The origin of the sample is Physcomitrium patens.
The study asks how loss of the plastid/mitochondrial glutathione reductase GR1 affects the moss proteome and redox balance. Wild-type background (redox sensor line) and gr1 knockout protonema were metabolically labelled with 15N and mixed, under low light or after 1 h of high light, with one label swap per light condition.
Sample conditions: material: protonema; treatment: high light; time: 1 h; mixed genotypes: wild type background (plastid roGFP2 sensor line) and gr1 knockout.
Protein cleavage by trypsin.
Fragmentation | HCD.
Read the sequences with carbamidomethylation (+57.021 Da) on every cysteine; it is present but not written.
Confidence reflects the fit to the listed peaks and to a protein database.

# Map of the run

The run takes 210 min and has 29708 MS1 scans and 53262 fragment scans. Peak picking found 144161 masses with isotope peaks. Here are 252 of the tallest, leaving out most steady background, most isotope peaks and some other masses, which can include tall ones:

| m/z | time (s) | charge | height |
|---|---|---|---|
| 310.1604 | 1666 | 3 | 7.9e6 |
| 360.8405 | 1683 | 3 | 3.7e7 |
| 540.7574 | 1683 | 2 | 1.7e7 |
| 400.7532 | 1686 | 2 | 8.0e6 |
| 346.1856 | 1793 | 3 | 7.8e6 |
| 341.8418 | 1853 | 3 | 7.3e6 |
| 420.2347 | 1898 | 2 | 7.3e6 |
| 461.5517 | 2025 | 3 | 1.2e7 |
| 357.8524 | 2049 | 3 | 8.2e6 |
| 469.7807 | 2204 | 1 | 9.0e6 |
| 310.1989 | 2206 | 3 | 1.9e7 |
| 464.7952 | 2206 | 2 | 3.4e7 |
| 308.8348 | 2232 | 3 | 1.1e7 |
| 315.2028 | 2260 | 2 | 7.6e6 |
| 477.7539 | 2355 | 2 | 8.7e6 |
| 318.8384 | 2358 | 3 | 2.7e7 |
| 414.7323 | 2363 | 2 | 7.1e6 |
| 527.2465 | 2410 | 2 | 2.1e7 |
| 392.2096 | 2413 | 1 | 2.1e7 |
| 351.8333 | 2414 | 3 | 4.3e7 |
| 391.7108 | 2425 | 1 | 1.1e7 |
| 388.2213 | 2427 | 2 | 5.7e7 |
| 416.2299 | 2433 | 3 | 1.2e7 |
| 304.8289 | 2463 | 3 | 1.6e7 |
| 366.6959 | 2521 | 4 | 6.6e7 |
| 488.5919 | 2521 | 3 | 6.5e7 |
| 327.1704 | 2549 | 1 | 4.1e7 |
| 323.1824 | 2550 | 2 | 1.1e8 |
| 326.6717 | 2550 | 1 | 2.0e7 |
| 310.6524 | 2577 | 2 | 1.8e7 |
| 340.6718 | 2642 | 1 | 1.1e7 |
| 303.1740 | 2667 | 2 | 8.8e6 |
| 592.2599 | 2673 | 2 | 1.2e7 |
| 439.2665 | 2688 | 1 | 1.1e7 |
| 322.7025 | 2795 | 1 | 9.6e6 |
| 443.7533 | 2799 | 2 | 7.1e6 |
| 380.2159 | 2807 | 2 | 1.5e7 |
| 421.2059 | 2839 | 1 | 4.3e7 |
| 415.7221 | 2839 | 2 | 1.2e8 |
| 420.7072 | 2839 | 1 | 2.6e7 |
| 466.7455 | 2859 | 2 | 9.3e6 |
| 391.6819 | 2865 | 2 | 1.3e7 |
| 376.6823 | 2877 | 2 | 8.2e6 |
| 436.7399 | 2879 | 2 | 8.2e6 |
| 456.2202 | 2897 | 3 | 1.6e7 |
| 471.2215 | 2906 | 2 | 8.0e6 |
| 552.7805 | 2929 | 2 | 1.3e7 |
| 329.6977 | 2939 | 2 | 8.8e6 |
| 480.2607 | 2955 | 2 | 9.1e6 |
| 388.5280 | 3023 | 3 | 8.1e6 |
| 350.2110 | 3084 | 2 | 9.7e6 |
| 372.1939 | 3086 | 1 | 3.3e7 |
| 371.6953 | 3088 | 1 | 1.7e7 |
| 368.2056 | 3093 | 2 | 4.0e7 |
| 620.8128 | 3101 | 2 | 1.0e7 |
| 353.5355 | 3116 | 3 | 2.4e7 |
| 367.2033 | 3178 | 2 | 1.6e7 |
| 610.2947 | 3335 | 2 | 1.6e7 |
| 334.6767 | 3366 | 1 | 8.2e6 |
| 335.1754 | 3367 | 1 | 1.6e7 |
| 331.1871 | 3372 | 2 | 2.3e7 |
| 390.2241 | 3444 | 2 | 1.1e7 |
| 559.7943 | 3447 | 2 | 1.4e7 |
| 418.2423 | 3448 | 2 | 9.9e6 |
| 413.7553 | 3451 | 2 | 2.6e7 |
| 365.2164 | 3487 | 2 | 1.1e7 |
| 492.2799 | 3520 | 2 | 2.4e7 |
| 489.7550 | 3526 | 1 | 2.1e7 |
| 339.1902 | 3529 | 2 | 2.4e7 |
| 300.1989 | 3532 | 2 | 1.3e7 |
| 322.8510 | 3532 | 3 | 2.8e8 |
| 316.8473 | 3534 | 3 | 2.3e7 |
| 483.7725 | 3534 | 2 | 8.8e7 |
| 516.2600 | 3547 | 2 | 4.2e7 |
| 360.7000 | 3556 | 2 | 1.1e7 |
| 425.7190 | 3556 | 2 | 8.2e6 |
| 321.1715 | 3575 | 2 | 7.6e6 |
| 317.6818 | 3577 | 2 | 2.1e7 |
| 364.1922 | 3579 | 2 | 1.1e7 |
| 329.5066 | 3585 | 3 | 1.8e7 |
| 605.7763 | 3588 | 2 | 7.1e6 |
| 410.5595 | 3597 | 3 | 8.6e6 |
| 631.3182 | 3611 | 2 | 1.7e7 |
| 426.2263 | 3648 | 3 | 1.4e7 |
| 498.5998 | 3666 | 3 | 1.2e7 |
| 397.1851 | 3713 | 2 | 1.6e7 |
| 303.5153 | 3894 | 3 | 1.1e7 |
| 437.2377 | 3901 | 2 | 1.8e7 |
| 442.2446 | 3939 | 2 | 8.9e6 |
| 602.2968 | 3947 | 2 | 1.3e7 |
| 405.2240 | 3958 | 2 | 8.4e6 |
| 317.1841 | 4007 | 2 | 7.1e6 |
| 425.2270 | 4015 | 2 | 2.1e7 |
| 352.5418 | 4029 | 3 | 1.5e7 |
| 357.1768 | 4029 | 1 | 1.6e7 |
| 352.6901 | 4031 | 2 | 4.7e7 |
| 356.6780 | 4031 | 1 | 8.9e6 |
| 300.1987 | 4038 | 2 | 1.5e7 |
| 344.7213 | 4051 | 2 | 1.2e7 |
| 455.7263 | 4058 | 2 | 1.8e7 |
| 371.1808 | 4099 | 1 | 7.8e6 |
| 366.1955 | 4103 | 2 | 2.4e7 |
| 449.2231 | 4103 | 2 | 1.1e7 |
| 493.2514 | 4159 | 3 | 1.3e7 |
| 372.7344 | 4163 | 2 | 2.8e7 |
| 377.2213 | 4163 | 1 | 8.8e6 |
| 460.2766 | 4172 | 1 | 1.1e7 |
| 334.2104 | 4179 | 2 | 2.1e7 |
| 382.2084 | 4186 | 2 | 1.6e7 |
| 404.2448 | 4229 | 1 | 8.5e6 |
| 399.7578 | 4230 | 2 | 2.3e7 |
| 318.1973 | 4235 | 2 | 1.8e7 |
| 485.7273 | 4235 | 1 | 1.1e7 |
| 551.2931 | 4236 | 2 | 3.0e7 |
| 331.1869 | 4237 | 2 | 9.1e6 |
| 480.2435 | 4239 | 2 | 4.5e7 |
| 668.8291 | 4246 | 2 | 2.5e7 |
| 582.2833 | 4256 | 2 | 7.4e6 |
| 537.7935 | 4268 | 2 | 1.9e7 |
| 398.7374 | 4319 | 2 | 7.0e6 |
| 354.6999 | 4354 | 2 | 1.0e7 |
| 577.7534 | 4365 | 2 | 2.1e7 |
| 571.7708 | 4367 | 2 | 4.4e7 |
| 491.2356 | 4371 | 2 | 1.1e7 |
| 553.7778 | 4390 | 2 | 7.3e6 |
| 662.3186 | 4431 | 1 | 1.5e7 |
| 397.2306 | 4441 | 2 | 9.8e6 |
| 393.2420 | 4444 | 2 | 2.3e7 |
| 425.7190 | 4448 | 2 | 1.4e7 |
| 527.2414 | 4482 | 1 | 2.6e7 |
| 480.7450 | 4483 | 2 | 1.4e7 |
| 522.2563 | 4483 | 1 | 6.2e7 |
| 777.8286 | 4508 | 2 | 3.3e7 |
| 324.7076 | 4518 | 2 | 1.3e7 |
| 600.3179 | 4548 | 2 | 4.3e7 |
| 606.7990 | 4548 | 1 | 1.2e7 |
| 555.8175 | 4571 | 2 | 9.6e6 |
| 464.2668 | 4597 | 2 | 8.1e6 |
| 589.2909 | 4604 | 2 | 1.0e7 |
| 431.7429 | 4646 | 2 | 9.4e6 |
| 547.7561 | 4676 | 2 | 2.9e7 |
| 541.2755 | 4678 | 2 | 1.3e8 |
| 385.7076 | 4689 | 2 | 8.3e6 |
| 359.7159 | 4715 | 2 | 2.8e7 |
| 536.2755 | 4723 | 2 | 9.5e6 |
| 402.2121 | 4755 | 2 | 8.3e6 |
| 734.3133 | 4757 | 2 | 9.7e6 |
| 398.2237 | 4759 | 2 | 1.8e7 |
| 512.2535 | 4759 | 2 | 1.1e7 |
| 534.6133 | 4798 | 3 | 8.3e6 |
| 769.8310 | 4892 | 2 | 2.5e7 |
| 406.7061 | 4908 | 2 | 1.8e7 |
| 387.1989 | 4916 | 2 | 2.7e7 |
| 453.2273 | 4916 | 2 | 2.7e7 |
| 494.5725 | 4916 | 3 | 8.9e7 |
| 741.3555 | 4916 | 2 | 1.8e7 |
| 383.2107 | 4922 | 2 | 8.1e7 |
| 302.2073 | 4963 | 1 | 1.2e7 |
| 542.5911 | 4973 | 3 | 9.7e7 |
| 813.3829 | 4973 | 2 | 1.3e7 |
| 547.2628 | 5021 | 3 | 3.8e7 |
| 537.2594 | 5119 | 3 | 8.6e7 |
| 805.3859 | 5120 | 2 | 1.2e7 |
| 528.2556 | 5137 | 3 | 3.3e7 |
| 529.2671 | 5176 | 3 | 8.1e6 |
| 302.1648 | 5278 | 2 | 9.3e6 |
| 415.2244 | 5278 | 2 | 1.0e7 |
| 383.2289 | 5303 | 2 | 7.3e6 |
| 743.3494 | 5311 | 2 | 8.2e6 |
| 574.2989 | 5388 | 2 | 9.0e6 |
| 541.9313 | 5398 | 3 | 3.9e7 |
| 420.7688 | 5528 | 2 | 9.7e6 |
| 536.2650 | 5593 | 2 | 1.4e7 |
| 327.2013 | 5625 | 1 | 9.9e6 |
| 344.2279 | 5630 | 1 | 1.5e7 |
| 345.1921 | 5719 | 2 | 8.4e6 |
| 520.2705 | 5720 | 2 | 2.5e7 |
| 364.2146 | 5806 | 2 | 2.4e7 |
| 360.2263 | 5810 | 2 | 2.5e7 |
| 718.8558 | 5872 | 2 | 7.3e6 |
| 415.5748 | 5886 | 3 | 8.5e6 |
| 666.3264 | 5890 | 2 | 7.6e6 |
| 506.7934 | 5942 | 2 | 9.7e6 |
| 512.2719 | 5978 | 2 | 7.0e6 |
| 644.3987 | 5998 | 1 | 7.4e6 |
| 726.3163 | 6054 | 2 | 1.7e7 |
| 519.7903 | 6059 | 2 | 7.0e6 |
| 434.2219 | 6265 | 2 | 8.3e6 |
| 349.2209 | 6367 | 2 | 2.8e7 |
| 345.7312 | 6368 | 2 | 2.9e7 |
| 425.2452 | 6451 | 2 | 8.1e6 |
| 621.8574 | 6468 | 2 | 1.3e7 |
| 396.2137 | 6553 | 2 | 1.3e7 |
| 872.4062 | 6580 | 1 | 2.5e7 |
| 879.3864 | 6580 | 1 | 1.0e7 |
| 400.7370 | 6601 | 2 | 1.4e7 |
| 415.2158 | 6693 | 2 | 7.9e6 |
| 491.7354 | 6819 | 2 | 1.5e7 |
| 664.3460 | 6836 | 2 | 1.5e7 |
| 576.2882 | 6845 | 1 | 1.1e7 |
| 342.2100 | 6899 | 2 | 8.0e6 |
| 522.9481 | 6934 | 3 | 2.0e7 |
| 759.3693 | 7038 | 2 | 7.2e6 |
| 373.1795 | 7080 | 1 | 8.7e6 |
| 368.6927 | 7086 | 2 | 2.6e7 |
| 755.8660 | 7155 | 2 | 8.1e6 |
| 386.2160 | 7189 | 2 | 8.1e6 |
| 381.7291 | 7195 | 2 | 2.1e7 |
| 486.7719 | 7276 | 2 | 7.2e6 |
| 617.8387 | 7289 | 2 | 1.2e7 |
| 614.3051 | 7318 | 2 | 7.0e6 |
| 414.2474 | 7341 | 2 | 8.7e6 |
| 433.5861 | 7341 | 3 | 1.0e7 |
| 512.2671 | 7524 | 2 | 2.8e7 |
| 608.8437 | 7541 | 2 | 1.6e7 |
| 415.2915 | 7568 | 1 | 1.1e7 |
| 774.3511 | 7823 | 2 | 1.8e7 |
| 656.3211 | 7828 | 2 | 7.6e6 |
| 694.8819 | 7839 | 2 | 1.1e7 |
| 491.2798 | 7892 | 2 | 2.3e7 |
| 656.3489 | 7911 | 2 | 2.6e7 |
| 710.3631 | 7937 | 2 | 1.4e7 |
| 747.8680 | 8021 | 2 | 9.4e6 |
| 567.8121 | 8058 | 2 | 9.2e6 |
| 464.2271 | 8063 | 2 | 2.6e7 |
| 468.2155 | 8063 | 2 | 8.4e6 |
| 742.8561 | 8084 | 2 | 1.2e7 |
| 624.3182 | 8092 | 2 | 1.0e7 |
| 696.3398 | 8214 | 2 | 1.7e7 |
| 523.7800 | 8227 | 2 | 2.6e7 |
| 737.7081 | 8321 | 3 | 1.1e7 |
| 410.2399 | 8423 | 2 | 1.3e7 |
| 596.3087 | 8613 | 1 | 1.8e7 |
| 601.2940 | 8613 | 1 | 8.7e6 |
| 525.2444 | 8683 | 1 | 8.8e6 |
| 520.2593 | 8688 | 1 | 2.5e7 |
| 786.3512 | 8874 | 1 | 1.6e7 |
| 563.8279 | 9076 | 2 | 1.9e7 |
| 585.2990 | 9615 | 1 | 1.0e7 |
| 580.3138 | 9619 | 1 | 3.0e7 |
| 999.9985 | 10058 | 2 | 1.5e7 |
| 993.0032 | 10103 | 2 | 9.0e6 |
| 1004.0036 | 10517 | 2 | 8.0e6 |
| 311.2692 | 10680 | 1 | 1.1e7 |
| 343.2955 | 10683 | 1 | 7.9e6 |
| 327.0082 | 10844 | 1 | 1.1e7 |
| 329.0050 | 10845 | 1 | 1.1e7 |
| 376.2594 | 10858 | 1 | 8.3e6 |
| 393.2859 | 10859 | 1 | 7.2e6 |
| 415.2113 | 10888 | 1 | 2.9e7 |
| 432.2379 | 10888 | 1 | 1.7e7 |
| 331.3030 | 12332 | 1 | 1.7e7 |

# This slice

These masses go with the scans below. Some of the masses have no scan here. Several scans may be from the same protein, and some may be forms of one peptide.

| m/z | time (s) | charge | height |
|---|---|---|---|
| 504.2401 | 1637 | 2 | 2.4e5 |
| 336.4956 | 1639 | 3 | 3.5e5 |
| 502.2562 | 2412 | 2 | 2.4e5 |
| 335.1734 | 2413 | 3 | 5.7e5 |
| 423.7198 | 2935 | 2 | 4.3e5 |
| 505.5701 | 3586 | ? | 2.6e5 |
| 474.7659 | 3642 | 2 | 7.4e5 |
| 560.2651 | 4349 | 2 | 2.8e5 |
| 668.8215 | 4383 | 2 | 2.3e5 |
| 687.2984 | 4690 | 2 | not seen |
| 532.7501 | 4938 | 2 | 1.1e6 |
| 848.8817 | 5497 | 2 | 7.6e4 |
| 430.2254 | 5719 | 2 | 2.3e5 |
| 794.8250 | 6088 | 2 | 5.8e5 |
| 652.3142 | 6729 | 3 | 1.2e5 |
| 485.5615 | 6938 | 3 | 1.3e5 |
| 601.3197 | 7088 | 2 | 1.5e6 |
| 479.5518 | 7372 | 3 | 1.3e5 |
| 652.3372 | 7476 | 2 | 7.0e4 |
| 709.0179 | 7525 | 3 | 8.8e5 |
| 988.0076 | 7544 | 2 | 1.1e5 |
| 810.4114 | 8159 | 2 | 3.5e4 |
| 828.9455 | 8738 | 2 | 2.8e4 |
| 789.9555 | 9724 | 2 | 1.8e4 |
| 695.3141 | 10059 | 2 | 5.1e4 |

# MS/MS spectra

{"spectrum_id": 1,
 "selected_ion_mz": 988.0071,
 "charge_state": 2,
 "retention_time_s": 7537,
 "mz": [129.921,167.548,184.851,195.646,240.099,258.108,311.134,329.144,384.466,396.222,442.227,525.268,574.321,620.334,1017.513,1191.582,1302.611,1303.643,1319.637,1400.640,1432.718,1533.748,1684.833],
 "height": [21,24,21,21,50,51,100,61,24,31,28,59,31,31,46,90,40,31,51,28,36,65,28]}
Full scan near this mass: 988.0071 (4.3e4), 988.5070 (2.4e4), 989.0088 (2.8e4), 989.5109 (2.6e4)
Ion assignments: {"574.32": "y5+", "1017.51": "y10+", "1191.58": "y12+", "1319.64": "y13+", "1432.72": "y14+", "1533.75": "y15+", "258.11": "b2+", "329.14": "b3+", "442.23": "b4+", "1302.61": "y13-NH3+", "240.10": "b2-H2O+", "311.13": "b3-H2O+", "525.27": "b5-H2O+"}
ID: EQAITIQSSGGLSEADIQK - strong, 90%

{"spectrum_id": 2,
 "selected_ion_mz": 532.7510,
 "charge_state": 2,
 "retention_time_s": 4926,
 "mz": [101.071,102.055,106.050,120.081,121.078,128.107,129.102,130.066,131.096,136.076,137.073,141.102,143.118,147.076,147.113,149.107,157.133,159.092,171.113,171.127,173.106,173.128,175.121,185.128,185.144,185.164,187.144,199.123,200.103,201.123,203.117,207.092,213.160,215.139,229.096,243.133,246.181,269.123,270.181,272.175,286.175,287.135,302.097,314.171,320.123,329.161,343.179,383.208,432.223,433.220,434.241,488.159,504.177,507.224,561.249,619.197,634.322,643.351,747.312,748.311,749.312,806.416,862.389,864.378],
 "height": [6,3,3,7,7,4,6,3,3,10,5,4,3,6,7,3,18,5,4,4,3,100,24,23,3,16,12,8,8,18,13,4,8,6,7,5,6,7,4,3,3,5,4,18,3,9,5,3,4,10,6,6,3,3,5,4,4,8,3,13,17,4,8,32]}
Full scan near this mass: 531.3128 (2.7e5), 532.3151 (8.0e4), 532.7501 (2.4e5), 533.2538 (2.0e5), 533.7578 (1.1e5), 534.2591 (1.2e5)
Ion assignments: {"147.11": "y1+", "246.18": "y2+", "434.24": "y4+", "634.32": "y6+", "864.38": "y8+", "201.12": "b2+", "129.10": "y1-H2O+", "173.13": "a2+", "302.10": "internal DDA", "102.06": "Imm-E"}
ID: SIDDAEGMVK - very strong, 98%

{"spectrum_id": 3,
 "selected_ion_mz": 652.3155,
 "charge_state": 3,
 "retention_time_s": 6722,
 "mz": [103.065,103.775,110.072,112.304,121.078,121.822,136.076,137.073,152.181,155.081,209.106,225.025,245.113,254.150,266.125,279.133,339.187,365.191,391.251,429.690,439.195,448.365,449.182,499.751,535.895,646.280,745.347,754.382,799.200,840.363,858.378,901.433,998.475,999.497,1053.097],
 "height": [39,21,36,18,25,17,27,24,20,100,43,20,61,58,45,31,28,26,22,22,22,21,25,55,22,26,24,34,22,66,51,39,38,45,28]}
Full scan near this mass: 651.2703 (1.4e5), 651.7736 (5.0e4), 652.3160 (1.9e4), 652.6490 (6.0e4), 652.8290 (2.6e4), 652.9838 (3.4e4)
Ion assignments: {"245.11": "y2+", "646.28": "y5+", "745.35": "y6+", "901.43": "y8+", "998.48": "y9+", "499.75": "y9++", "266.13": "b3+", "365.19": "b4+", "858.38": "b8+", "429.69": "b8++", "840.36": "b8-H2O+", "155.08": "internal PG", "254.15": "internal VPG", "110.07": "Imm-H", "136.08": "Imm-Y"}
ID: AGHVNYDTVPGVVYTHPE - strong, 90%

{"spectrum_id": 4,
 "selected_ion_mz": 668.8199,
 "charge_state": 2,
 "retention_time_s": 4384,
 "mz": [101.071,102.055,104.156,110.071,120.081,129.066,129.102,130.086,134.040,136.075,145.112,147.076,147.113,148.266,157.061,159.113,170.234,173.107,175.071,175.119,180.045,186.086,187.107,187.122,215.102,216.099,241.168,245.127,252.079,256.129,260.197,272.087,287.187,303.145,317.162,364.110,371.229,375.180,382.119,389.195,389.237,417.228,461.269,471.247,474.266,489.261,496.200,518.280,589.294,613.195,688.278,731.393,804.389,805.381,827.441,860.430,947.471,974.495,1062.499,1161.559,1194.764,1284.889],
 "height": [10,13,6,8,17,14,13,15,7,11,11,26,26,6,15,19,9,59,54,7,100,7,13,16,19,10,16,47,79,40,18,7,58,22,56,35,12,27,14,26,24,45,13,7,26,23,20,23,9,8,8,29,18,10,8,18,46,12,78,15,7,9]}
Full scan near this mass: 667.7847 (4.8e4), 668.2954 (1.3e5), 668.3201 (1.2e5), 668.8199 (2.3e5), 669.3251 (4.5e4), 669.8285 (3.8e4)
Ion assignments: {"147.11": "y1+", "260.20": "y2+", "389.24": "y3+", "518.28": "y4+", "731.39": "y6+", "860.43": "y7+", "947.47": "y8+", "1062.50": "y9+", "1161.56": "y10+", "175.07": "b2+", "129.10": "y1-H2O+", "130.09": "y1-NH3+", "371.23": "y3-H2O+", "157.06": "b2-H2O+", "256.13": "b3-H2O+", "147.08": "a2+", "471.25": "internal VEEI", "102.06": "Imm-E"}
ID: SSVDSENVEEIK picked at isotope +1 - very strong, 99%

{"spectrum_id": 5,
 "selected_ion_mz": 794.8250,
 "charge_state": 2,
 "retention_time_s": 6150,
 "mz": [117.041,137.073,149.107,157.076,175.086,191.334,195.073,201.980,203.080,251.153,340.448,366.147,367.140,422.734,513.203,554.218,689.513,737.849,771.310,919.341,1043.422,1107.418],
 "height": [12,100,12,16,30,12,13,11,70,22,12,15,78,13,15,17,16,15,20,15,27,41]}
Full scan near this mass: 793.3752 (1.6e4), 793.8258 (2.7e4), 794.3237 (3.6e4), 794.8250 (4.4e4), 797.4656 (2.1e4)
Ion assignments: none
ID: no confident match

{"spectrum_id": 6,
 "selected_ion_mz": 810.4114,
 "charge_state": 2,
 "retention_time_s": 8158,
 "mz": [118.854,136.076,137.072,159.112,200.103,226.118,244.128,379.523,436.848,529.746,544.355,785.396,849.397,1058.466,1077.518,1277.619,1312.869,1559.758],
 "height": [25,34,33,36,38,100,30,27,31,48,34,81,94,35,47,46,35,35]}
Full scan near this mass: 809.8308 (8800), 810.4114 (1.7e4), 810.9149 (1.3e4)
Ion assignments: {"849.40": "y7+", "1077.52": "y9+", "1277.62": "y11+", "244.13": "b3+", "785.40": "y7-CH4SO+", "226.12": "b3-H2O+"}
ID: VGSVSIDLPAMM[Oxidation]QQK - weak, 50%; VGSVSIDLPAM[Oxidation]MQQK - very weak, 35%
Positional isomers that this scan does not fully resolve.

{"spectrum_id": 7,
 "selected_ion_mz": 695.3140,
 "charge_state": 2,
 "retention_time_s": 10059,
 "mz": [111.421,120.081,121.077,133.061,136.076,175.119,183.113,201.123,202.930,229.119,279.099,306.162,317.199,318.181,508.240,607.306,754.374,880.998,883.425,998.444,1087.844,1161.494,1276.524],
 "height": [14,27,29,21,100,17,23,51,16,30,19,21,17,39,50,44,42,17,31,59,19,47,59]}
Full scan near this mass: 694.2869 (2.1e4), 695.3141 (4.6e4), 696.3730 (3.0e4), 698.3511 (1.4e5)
Ion assignments: {"175.12": "y1+", "306.16": "y2+", "508.24": "y4+", "607.31": "y5+", "754.37": "y6+", "883.43": "y7+", "998.44": "y8+", "1161.49": "y9+", "1276.52": "y10+", "229.12": "b2+", "201.12": "a2+", "279.10": "internal DY", "318.18": "internal FVA", "120.08": "Imm-F", "136.08": "Imm-Y"}
ID: IDYDEFVAMMR - very strong, 99%

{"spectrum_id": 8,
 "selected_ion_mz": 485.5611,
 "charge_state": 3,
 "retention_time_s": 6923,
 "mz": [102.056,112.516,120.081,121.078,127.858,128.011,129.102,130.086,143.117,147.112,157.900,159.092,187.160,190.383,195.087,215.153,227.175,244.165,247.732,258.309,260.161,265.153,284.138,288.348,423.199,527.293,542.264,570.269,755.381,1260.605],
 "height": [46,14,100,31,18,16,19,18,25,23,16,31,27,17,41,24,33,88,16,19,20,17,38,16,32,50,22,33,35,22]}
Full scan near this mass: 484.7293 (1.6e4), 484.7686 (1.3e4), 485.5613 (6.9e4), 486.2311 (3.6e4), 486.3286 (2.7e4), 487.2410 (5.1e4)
Ion assignments: {"147.11": "y1+", "244.17": "y2+", "527.29": "y4+", "195.09": "b2+", "423.20": "b4+", "570.27": "b5+", "129.10": "y1-H2O+", "130.09": "y1-NH3+", "284.14": "internal PW", "102.06": "Imm-E", "120.08": "Imm-F", "159.09": "Imm-W"}
ID: GHIDFENDPWPK - very strong, 99%

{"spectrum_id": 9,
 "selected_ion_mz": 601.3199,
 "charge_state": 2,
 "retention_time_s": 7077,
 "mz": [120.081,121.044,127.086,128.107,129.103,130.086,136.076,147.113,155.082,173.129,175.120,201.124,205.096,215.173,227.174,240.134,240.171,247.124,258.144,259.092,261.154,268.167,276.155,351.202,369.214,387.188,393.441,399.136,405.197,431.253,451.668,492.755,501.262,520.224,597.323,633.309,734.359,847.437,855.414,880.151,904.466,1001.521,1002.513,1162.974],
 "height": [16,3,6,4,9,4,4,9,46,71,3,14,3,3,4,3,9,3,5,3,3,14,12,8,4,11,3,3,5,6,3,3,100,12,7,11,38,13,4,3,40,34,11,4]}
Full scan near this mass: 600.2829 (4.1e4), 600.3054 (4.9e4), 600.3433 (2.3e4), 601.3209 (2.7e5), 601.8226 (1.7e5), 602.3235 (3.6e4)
Ion assignments: {"147.11": "y1+", "276.16": "y2+", "405.20": "y3+", "520.22": "y4+", "633.31": "y5+", "734.36": "y6+", "847.44": "y7+", "904.47": "y8+", "1001.52": "y9+", "501.26": "y9++", "201.12": "b2+", "129.10": "y1-H2O+", "130.09": "y1-NH3+", "258.14": "y2-H2O+", "387.19": "y3-H2O+", "492.76": "y9-NH3++", "173.13": "a2+", "127.09": "internal PG-CO", "155.08": "internal PG", "259.09": "internal EE", "268.17": "internal LPG", "369.21": "internal PGIT", "597.32": "internal PGITID"}
ID: SLPGITIDEEK - very strong, 99%

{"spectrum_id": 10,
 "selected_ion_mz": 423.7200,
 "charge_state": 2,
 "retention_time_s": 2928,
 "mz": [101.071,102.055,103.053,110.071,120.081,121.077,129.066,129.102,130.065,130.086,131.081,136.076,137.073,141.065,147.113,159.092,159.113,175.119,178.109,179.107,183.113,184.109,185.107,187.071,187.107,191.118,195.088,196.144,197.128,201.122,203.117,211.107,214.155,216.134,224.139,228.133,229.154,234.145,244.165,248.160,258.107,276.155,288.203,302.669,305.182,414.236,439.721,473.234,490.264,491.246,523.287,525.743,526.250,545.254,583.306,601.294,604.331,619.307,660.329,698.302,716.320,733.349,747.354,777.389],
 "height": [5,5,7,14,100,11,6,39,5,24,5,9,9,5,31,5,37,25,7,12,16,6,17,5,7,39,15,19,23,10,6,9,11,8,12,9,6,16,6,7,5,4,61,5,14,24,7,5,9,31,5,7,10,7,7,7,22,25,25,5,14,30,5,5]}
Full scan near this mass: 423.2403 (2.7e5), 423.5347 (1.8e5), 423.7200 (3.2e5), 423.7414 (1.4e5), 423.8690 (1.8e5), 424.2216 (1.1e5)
Ion assignments: {"175.12": "y1+", "288.20": "y2+", "490.26": "y4+", "619.31": "y5+", "733.35": "y6+", "228.13": "b2+", "473.23": "y4-NH3+", "601.29": "y5-H2O+", "716.32": "y6-NH3+", "211.11": "b2-NH3+", "102.06": "Imm-E"}
ID: LNESDIR - very strong, 98%

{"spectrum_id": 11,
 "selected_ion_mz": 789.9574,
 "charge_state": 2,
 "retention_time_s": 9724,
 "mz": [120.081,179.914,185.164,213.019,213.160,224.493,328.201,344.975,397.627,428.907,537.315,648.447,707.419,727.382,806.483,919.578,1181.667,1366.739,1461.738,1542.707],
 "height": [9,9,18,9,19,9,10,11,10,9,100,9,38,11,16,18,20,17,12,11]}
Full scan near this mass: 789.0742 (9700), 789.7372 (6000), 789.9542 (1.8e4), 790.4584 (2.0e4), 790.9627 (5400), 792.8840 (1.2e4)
Ion assignments: {"537.32": "y5+", "707.42": "y7+", "806.48": "y8+", "919.58": "y9+", "1181.67": "y11+", "1366.74": "y13+", "213.16": "b2+", "185.16": "a2+", "120.08": "Imm-F"}
ID: VLGQFDLVGIPPAPR - strong, 90%

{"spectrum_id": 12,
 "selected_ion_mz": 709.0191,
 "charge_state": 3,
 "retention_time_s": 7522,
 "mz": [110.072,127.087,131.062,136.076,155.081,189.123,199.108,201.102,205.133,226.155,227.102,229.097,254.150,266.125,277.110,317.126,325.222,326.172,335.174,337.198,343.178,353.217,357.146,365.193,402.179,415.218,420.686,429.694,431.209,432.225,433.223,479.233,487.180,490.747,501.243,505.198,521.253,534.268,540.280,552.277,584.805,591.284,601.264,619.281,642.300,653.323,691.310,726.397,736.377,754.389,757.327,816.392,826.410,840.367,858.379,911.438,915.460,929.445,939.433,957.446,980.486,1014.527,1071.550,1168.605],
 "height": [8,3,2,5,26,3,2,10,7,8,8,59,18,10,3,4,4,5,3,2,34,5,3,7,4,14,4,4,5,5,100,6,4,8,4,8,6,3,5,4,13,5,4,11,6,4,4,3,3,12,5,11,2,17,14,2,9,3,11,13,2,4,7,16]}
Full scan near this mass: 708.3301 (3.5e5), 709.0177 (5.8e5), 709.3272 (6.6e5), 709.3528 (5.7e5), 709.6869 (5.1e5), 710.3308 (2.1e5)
Compared with scan 3, this peptide measures about 170.11 Da heavier. Recurring here: scan 3's b3+, b4+, b8+ and b8++. Shifted by that mass: that scan's y2+ to 415.22 (y4+ here), y5+ to 816.39 (y7+ here), y6+ to 915.46 (y8+ here), y8+ to 1071.55 (y10+ here), y9+ to 1168.61 (y11+ here).
Ion assignments: {"189.12": "y2+", "415.22": "y4+", "552.28": "y5+", "653.32": "y6+", "816.39": "y7+", "915.46": "y8+", "1014.53": "y9+", "1071.55": "y10+", "1168.61": "y11+", "584.81": "y11++", "266.13": "b3+", "365.19": "b4+", "479.23": "b5+", "642.30": "b6+", "757.33": "b7+", "858.38": "b8+", "429.69": "b8++", "957.45": "b9+", "534.27": "y5-H2O+", "840.37": "b8-H2O+", "420.69": "b8-H2O++", "939.43": "b9-H2O+", "337.20": "a4+", "929.45": "a9+", "254.15": "internal VPG", "326.17": "internal PEV", "353.22": "internal VPGV", "402.18": "internal YTH", "501.24": "internal VYTH", "110.07": "Imm-H", "136.08": "Imm-Y"}
ID: AGHVNYDTVPGVVYTHPEVA - very strong, 99%

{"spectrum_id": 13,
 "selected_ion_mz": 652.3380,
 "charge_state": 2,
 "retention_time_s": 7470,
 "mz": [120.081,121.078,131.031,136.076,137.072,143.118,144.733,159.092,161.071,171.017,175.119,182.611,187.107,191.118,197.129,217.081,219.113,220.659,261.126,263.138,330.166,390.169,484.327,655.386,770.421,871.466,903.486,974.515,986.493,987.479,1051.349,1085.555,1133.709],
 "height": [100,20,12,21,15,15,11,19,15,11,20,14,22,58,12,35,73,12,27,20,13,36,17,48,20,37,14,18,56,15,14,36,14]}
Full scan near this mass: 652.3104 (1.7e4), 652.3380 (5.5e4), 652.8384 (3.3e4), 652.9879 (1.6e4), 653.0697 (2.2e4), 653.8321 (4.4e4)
Ion assignments: {"175.12": "y1+", "484.33": "y4+", "655.39": "y6+", "770.42": "y7+", "871.47": "y8+", "986.49": "y9+", "1085.56": "y10+", "219.11": "b2+", "191.12": "a2+", "197.13": "internal PV", "217.08": "internal DT", "120.08": "Imm-F"}
ID: FAVDTDGNPVLR - very strong, 99%

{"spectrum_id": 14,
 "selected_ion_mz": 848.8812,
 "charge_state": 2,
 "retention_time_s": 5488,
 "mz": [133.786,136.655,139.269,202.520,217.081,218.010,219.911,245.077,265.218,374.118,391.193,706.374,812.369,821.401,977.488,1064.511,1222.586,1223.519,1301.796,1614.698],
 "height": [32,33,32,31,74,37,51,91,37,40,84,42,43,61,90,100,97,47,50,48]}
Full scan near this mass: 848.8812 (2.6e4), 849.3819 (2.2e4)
Ion assignments: {"391.19": "y3+", "706.37": "y6+", "821.40": "y7+", "977.49": "y9+", "1064.51": "y10+", "1222.59": "y12+", "245.08": "b2+", "374.12": "b3+", "217.08": "a2+"}
ID: DEETGTSGVDTTITDR - very strong, 99%

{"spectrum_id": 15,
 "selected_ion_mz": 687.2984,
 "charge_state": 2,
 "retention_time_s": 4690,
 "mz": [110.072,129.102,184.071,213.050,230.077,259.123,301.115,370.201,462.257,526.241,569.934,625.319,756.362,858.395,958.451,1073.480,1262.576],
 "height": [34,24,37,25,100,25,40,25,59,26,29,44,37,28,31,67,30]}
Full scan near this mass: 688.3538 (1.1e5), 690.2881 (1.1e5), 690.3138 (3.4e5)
Ion assignments: {"462.26": "y4+", "625.32": "y5+", "756.36": "y6+", "958.45": "y8+", "1073.48": "y9+", "230.08": "b2+", "301.12": "b3+", "129.10": "y1-H2O+", "213.05": "b2-NH3+"}
ID: NDADTTMYSVEK - very strong, 99%

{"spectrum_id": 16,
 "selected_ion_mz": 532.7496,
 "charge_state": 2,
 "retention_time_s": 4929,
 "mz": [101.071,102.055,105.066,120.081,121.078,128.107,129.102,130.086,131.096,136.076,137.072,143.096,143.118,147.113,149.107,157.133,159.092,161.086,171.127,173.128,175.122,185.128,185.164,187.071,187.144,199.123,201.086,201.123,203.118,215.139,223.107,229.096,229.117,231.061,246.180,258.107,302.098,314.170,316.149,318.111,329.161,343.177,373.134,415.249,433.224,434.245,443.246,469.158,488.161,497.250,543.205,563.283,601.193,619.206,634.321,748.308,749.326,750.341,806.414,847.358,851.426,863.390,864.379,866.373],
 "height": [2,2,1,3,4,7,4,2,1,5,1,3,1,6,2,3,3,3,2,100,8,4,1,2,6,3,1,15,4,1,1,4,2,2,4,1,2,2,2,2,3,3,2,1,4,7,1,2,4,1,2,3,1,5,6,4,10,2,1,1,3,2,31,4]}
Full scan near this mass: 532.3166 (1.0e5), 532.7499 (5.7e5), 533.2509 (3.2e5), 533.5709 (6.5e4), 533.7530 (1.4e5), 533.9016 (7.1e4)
The same precursor as scan 2 and at about the same time. The peaks in common include scan 2's b2+, y1+, y2+, y4+, y6+ and y8+.
Ion assignments: {"147.11": "y1+", "246.18": "y2+", "434.25": "y4+", "563.28": "y5+", "634.32": "y6+", "864.38": "y8+", "201.12": "b2+", "316.15": "b3+", "129.10": "y1-H2O+", "130.09": "y1-NH3+", "847.36": "y8-NH3+", "173.13": "a2+", "187.07": "internal DA", "201.09": "internal AE", "229.12": "internal ID", "231.06": "internal DD", "258.11": "internal AEG", "302.10": "internal DDA", "318.11": "internal EGM", "373.13": "internal DAEG", "102.06": "Imm-E"}
ID: SIDDAEGMVK - very strong, 99%

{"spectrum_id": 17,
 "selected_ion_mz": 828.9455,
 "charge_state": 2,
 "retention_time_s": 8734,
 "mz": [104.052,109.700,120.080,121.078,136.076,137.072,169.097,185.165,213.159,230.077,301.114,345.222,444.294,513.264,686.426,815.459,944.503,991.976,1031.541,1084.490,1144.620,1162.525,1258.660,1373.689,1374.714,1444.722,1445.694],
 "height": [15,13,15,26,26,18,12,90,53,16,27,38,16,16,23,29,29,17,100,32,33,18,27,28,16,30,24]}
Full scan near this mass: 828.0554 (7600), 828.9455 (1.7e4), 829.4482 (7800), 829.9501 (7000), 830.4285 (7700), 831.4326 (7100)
Ion assignments: {"345.22": "y3+", "444.29": "y4+", "686.43": "y6+", "815.46": "y7+", "944.50": "y8+", "1031.54": "y9+", "1144.62": "y10+", "1258.66": "y11+", "1373.69": "y12+", "1444.72": "y13+", "213.16": "b2+", "513.26": "b5+", "185.17": "a2+", "230.08": "internal DN", "301.11": "internal ADN"}
ID: VIADNLSEEEIVGLR - very strong, 99%

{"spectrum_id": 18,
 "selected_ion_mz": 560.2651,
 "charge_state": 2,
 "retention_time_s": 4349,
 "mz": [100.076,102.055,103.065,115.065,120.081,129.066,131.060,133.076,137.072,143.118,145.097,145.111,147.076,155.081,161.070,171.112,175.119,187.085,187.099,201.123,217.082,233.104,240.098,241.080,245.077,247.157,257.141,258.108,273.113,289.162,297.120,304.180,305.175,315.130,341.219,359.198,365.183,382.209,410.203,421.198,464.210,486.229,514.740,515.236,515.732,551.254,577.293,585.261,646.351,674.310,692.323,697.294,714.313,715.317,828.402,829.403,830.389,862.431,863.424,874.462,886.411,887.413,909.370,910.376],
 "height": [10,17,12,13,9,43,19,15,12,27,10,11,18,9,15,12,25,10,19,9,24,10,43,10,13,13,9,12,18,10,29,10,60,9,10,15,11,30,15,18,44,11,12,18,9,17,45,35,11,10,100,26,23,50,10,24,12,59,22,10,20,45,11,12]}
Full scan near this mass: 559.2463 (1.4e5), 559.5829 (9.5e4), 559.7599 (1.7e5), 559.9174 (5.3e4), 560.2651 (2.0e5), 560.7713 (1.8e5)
Ion assignments: {"175.12": "y1+", "464.21": "y4+", "577.29": "y5+", "692.32": "y6+", "862.43": "y8+", "258.11": "b2+", "315.13": "b3+", "830.39": "b8+", "674.31": "y6-H2O+", "240.10": "b2-H2O+", "241.08": "b2-NH3+", "297.12": "b3-H2O+", "410.20": "b4-H2O+", "102.06": "a1+"}
ID: EQGIDLSSDR - very strong, 99%

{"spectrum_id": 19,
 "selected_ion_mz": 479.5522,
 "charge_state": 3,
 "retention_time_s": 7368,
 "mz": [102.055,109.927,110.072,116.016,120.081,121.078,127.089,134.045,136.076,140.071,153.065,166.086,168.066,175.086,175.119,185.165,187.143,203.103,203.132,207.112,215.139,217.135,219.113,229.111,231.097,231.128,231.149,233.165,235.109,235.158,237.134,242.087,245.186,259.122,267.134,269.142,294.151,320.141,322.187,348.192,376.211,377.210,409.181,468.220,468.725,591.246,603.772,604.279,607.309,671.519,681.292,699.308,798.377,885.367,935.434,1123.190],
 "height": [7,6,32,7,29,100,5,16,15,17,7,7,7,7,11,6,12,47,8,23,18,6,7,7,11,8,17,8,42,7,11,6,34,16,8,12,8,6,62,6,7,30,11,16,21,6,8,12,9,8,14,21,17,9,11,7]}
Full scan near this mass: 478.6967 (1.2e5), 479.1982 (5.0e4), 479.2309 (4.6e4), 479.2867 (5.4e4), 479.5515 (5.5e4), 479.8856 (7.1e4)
Ion assignments: {"175.12": "y1+", "322.19": "y2+", "219.11": "y3++", "699.31": "y5+", "798.38": "y6+", "935.43": "y7+", "468.22": "y7++", "603.77": "y10++", "231.10": "b2+", "320.14": "b6++", "681.29": "y5-H2O+", "203.10": "a2+", "409.18": "internal DGVH", "102.06": "Imm-E", "110.07": "Imm-H", "120.08": "Imm-F"}
ID: TEDGVHVFDDFR - very strong, 99%

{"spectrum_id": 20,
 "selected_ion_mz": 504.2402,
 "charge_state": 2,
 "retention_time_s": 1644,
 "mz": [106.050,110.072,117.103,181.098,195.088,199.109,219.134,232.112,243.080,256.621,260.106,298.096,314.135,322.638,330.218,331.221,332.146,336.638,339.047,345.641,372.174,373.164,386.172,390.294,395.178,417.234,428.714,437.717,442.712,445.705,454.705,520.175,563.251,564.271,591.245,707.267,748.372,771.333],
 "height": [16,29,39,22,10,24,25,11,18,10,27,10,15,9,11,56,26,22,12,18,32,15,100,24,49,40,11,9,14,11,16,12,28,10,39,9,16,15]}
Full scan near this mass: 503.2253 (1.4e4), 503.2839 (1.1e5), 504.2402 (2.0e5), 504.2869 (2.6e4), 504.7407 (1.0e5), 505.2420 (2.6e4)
Ion assignments: {"106.05": "y1+", "219.13": "y2+", "417.23": "y4+", "748.37": "y7+", "454.71": "y8++", "260.11": "b2+", "591.25": "b5+", "395.18": "b7++", "445.71": "y8-H2O++", "771.33": "b7-H2O+", "386.17": "b7-H2O++", "442.71": "b8-H2O++", "232.11": "a2+", "563.25": "a5+", "181.10": "internal PT-H2O", "195.09": "internal HG", "199.11": "internal PT", "298.10": "internal CH", "332.15": "internal HGH", "110.07": "Imm-H"}
ID: VCHGHPTLS - very strong, 98%

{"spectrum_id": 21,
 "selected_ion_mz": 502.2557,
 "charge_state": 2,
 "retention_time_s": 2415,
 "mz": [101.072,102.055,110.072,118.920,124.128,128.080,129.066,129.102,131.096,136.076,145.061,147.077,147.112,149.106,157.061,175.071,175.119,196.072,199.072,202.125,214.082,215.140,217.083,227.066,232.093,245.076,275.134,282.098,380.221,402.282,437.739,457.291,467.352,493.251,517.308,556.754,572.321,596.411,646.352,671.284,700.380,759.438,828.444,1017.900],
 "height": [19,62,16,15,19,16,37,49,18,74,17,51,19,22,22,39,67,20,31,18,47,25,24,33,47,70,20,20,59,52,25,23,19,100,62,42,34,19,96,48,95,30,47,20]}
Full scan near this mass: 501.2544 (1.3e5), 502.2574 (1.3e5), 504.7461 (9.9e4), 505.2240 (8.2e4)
Ion assignments: {"175.12": "y1+", "402.28": "y3+", "517.31": "y4+", "646.35": "y5+", "759.44": "y6+", "380.22": "y6++", "437.74": "y7++", "245.08": "b2+", "227.07": "b2-H2O+", "102.06": "a1+", "217.08": "a2+", "493.25": "p-H2O++"}
ID: EDIEDVKR - very strong, 98%

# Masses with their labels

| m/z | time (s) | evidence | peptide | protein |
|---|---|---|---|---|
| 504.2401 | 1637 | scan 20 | VCHGHPTLS | Dihydrolipoyl dehydrogenase (A9SNH9) |
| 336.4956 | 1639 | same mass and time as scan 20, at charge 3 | VCHGHPTLS | Dihydrolipoyl dehydrogenase (A9SNH9) |
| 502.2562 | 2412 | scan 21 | EDIEDVKR | CPK1 |
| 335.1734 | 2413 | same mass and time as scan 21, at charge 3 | EDIEDVKR | CPK1 |
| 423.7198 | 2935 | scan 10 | LNESDIR | CPK1 |
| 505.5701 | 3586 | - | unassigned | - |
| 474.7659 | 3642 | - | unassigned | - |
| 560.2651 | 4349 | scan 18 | EQGIDLSSDR | Uncharacterized protein (A0A7I4FJL9) |
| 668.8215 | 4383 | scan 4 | SSVDSENVEEIK picked at isotope +1 | Uncharacterized protein (A0A7I4FJL9) |
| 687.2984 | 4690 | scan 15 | NDADTTMYSVEK | Uncharacterized protein (A0A7I4FJL9) |
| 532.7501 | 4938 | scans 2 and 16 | SIDDAEGMVK | Dihydrolipoyl dehydrogenase (A9SNH9) |
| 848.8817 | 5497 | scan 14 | DEETGTSGVDTTITDR | PPIase cyclophilin-type domain-containing protein (A0A2K1JFZ6) |
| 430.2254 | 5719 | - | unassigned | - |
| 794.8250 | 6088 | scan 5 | unassigned | - |
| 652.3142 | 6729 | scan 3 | AGHVNYDTVPGVVYTHPE | Dihydrolipoyl dehydrogenase (A9SNH9) |
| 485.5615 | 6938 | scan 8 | GHIDFENDPWPK | CPK1 |
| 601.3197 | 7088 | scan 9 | SLPGITIDEEK | Dihydrolipoyl dehydrogenase (A9SNH9) |
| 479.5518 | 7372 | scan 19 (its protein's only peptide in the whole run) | TEDGVHVFDDFR | dolichyl-diphosphooligosaccharide--protein glycotransferase (A9U0P1) (rests on one peptide) |
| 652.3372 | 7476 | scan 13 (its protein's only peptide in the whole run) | FAVDTDGNPVLR | DUF2470 domain-containing protein (A0A2K1KAF7) (rests on one peptide) |
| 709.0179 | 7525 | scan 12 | AGHVNYDTVPGVVYTHPEVA | Dihydrolipoyl dehydrogenase (A9SNH9) |
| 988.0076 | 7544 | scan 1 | EQAITIQSSGGLSEADIQK | Uncharacterized protein (A0A7I4FJL9) |
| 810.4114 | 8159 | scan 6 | VGSVSIDLPAMM[Oxidation]QQK (site uncertain) | Dihydrolipoyl dehydrogenase (A9SNH9) |
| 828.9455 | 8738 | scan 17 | VIADNLSEEEIVGLR | a variant or close relative of CPK1 |
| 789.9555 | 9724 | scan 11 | VLGQFDLVGIPPAPR | Uncharacterized protein (A0A7I4FJL9) |
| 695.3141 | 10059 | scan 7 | IDYDEFVAMMR | CPK1 |

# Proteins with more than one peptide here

- Scans 1, 4, 11, 15 and 18: 5 peptides of Uncharacterized protein (LOC112275610, A0A7I4FJL9). These scans cover residues 294-303, 500-514, 543-561, 584-595 and 621-632 of its 791 residues.
- Scans 2, 3, 6, 9, 12, 16 and 20: 6 peptides of Dihydrolipoyl dehydrogenase (LOC112294508, A9SNH9). These scans cover residues 110-124, 186-196, 376-395, 426-435 and 478-486 of its 503 residues.
- Scans 7, 8, 10, 17 and 21: 5 peptides of non-specific serine/threonine protein kinase (CPK1, A7X9K6) or of its close relatives.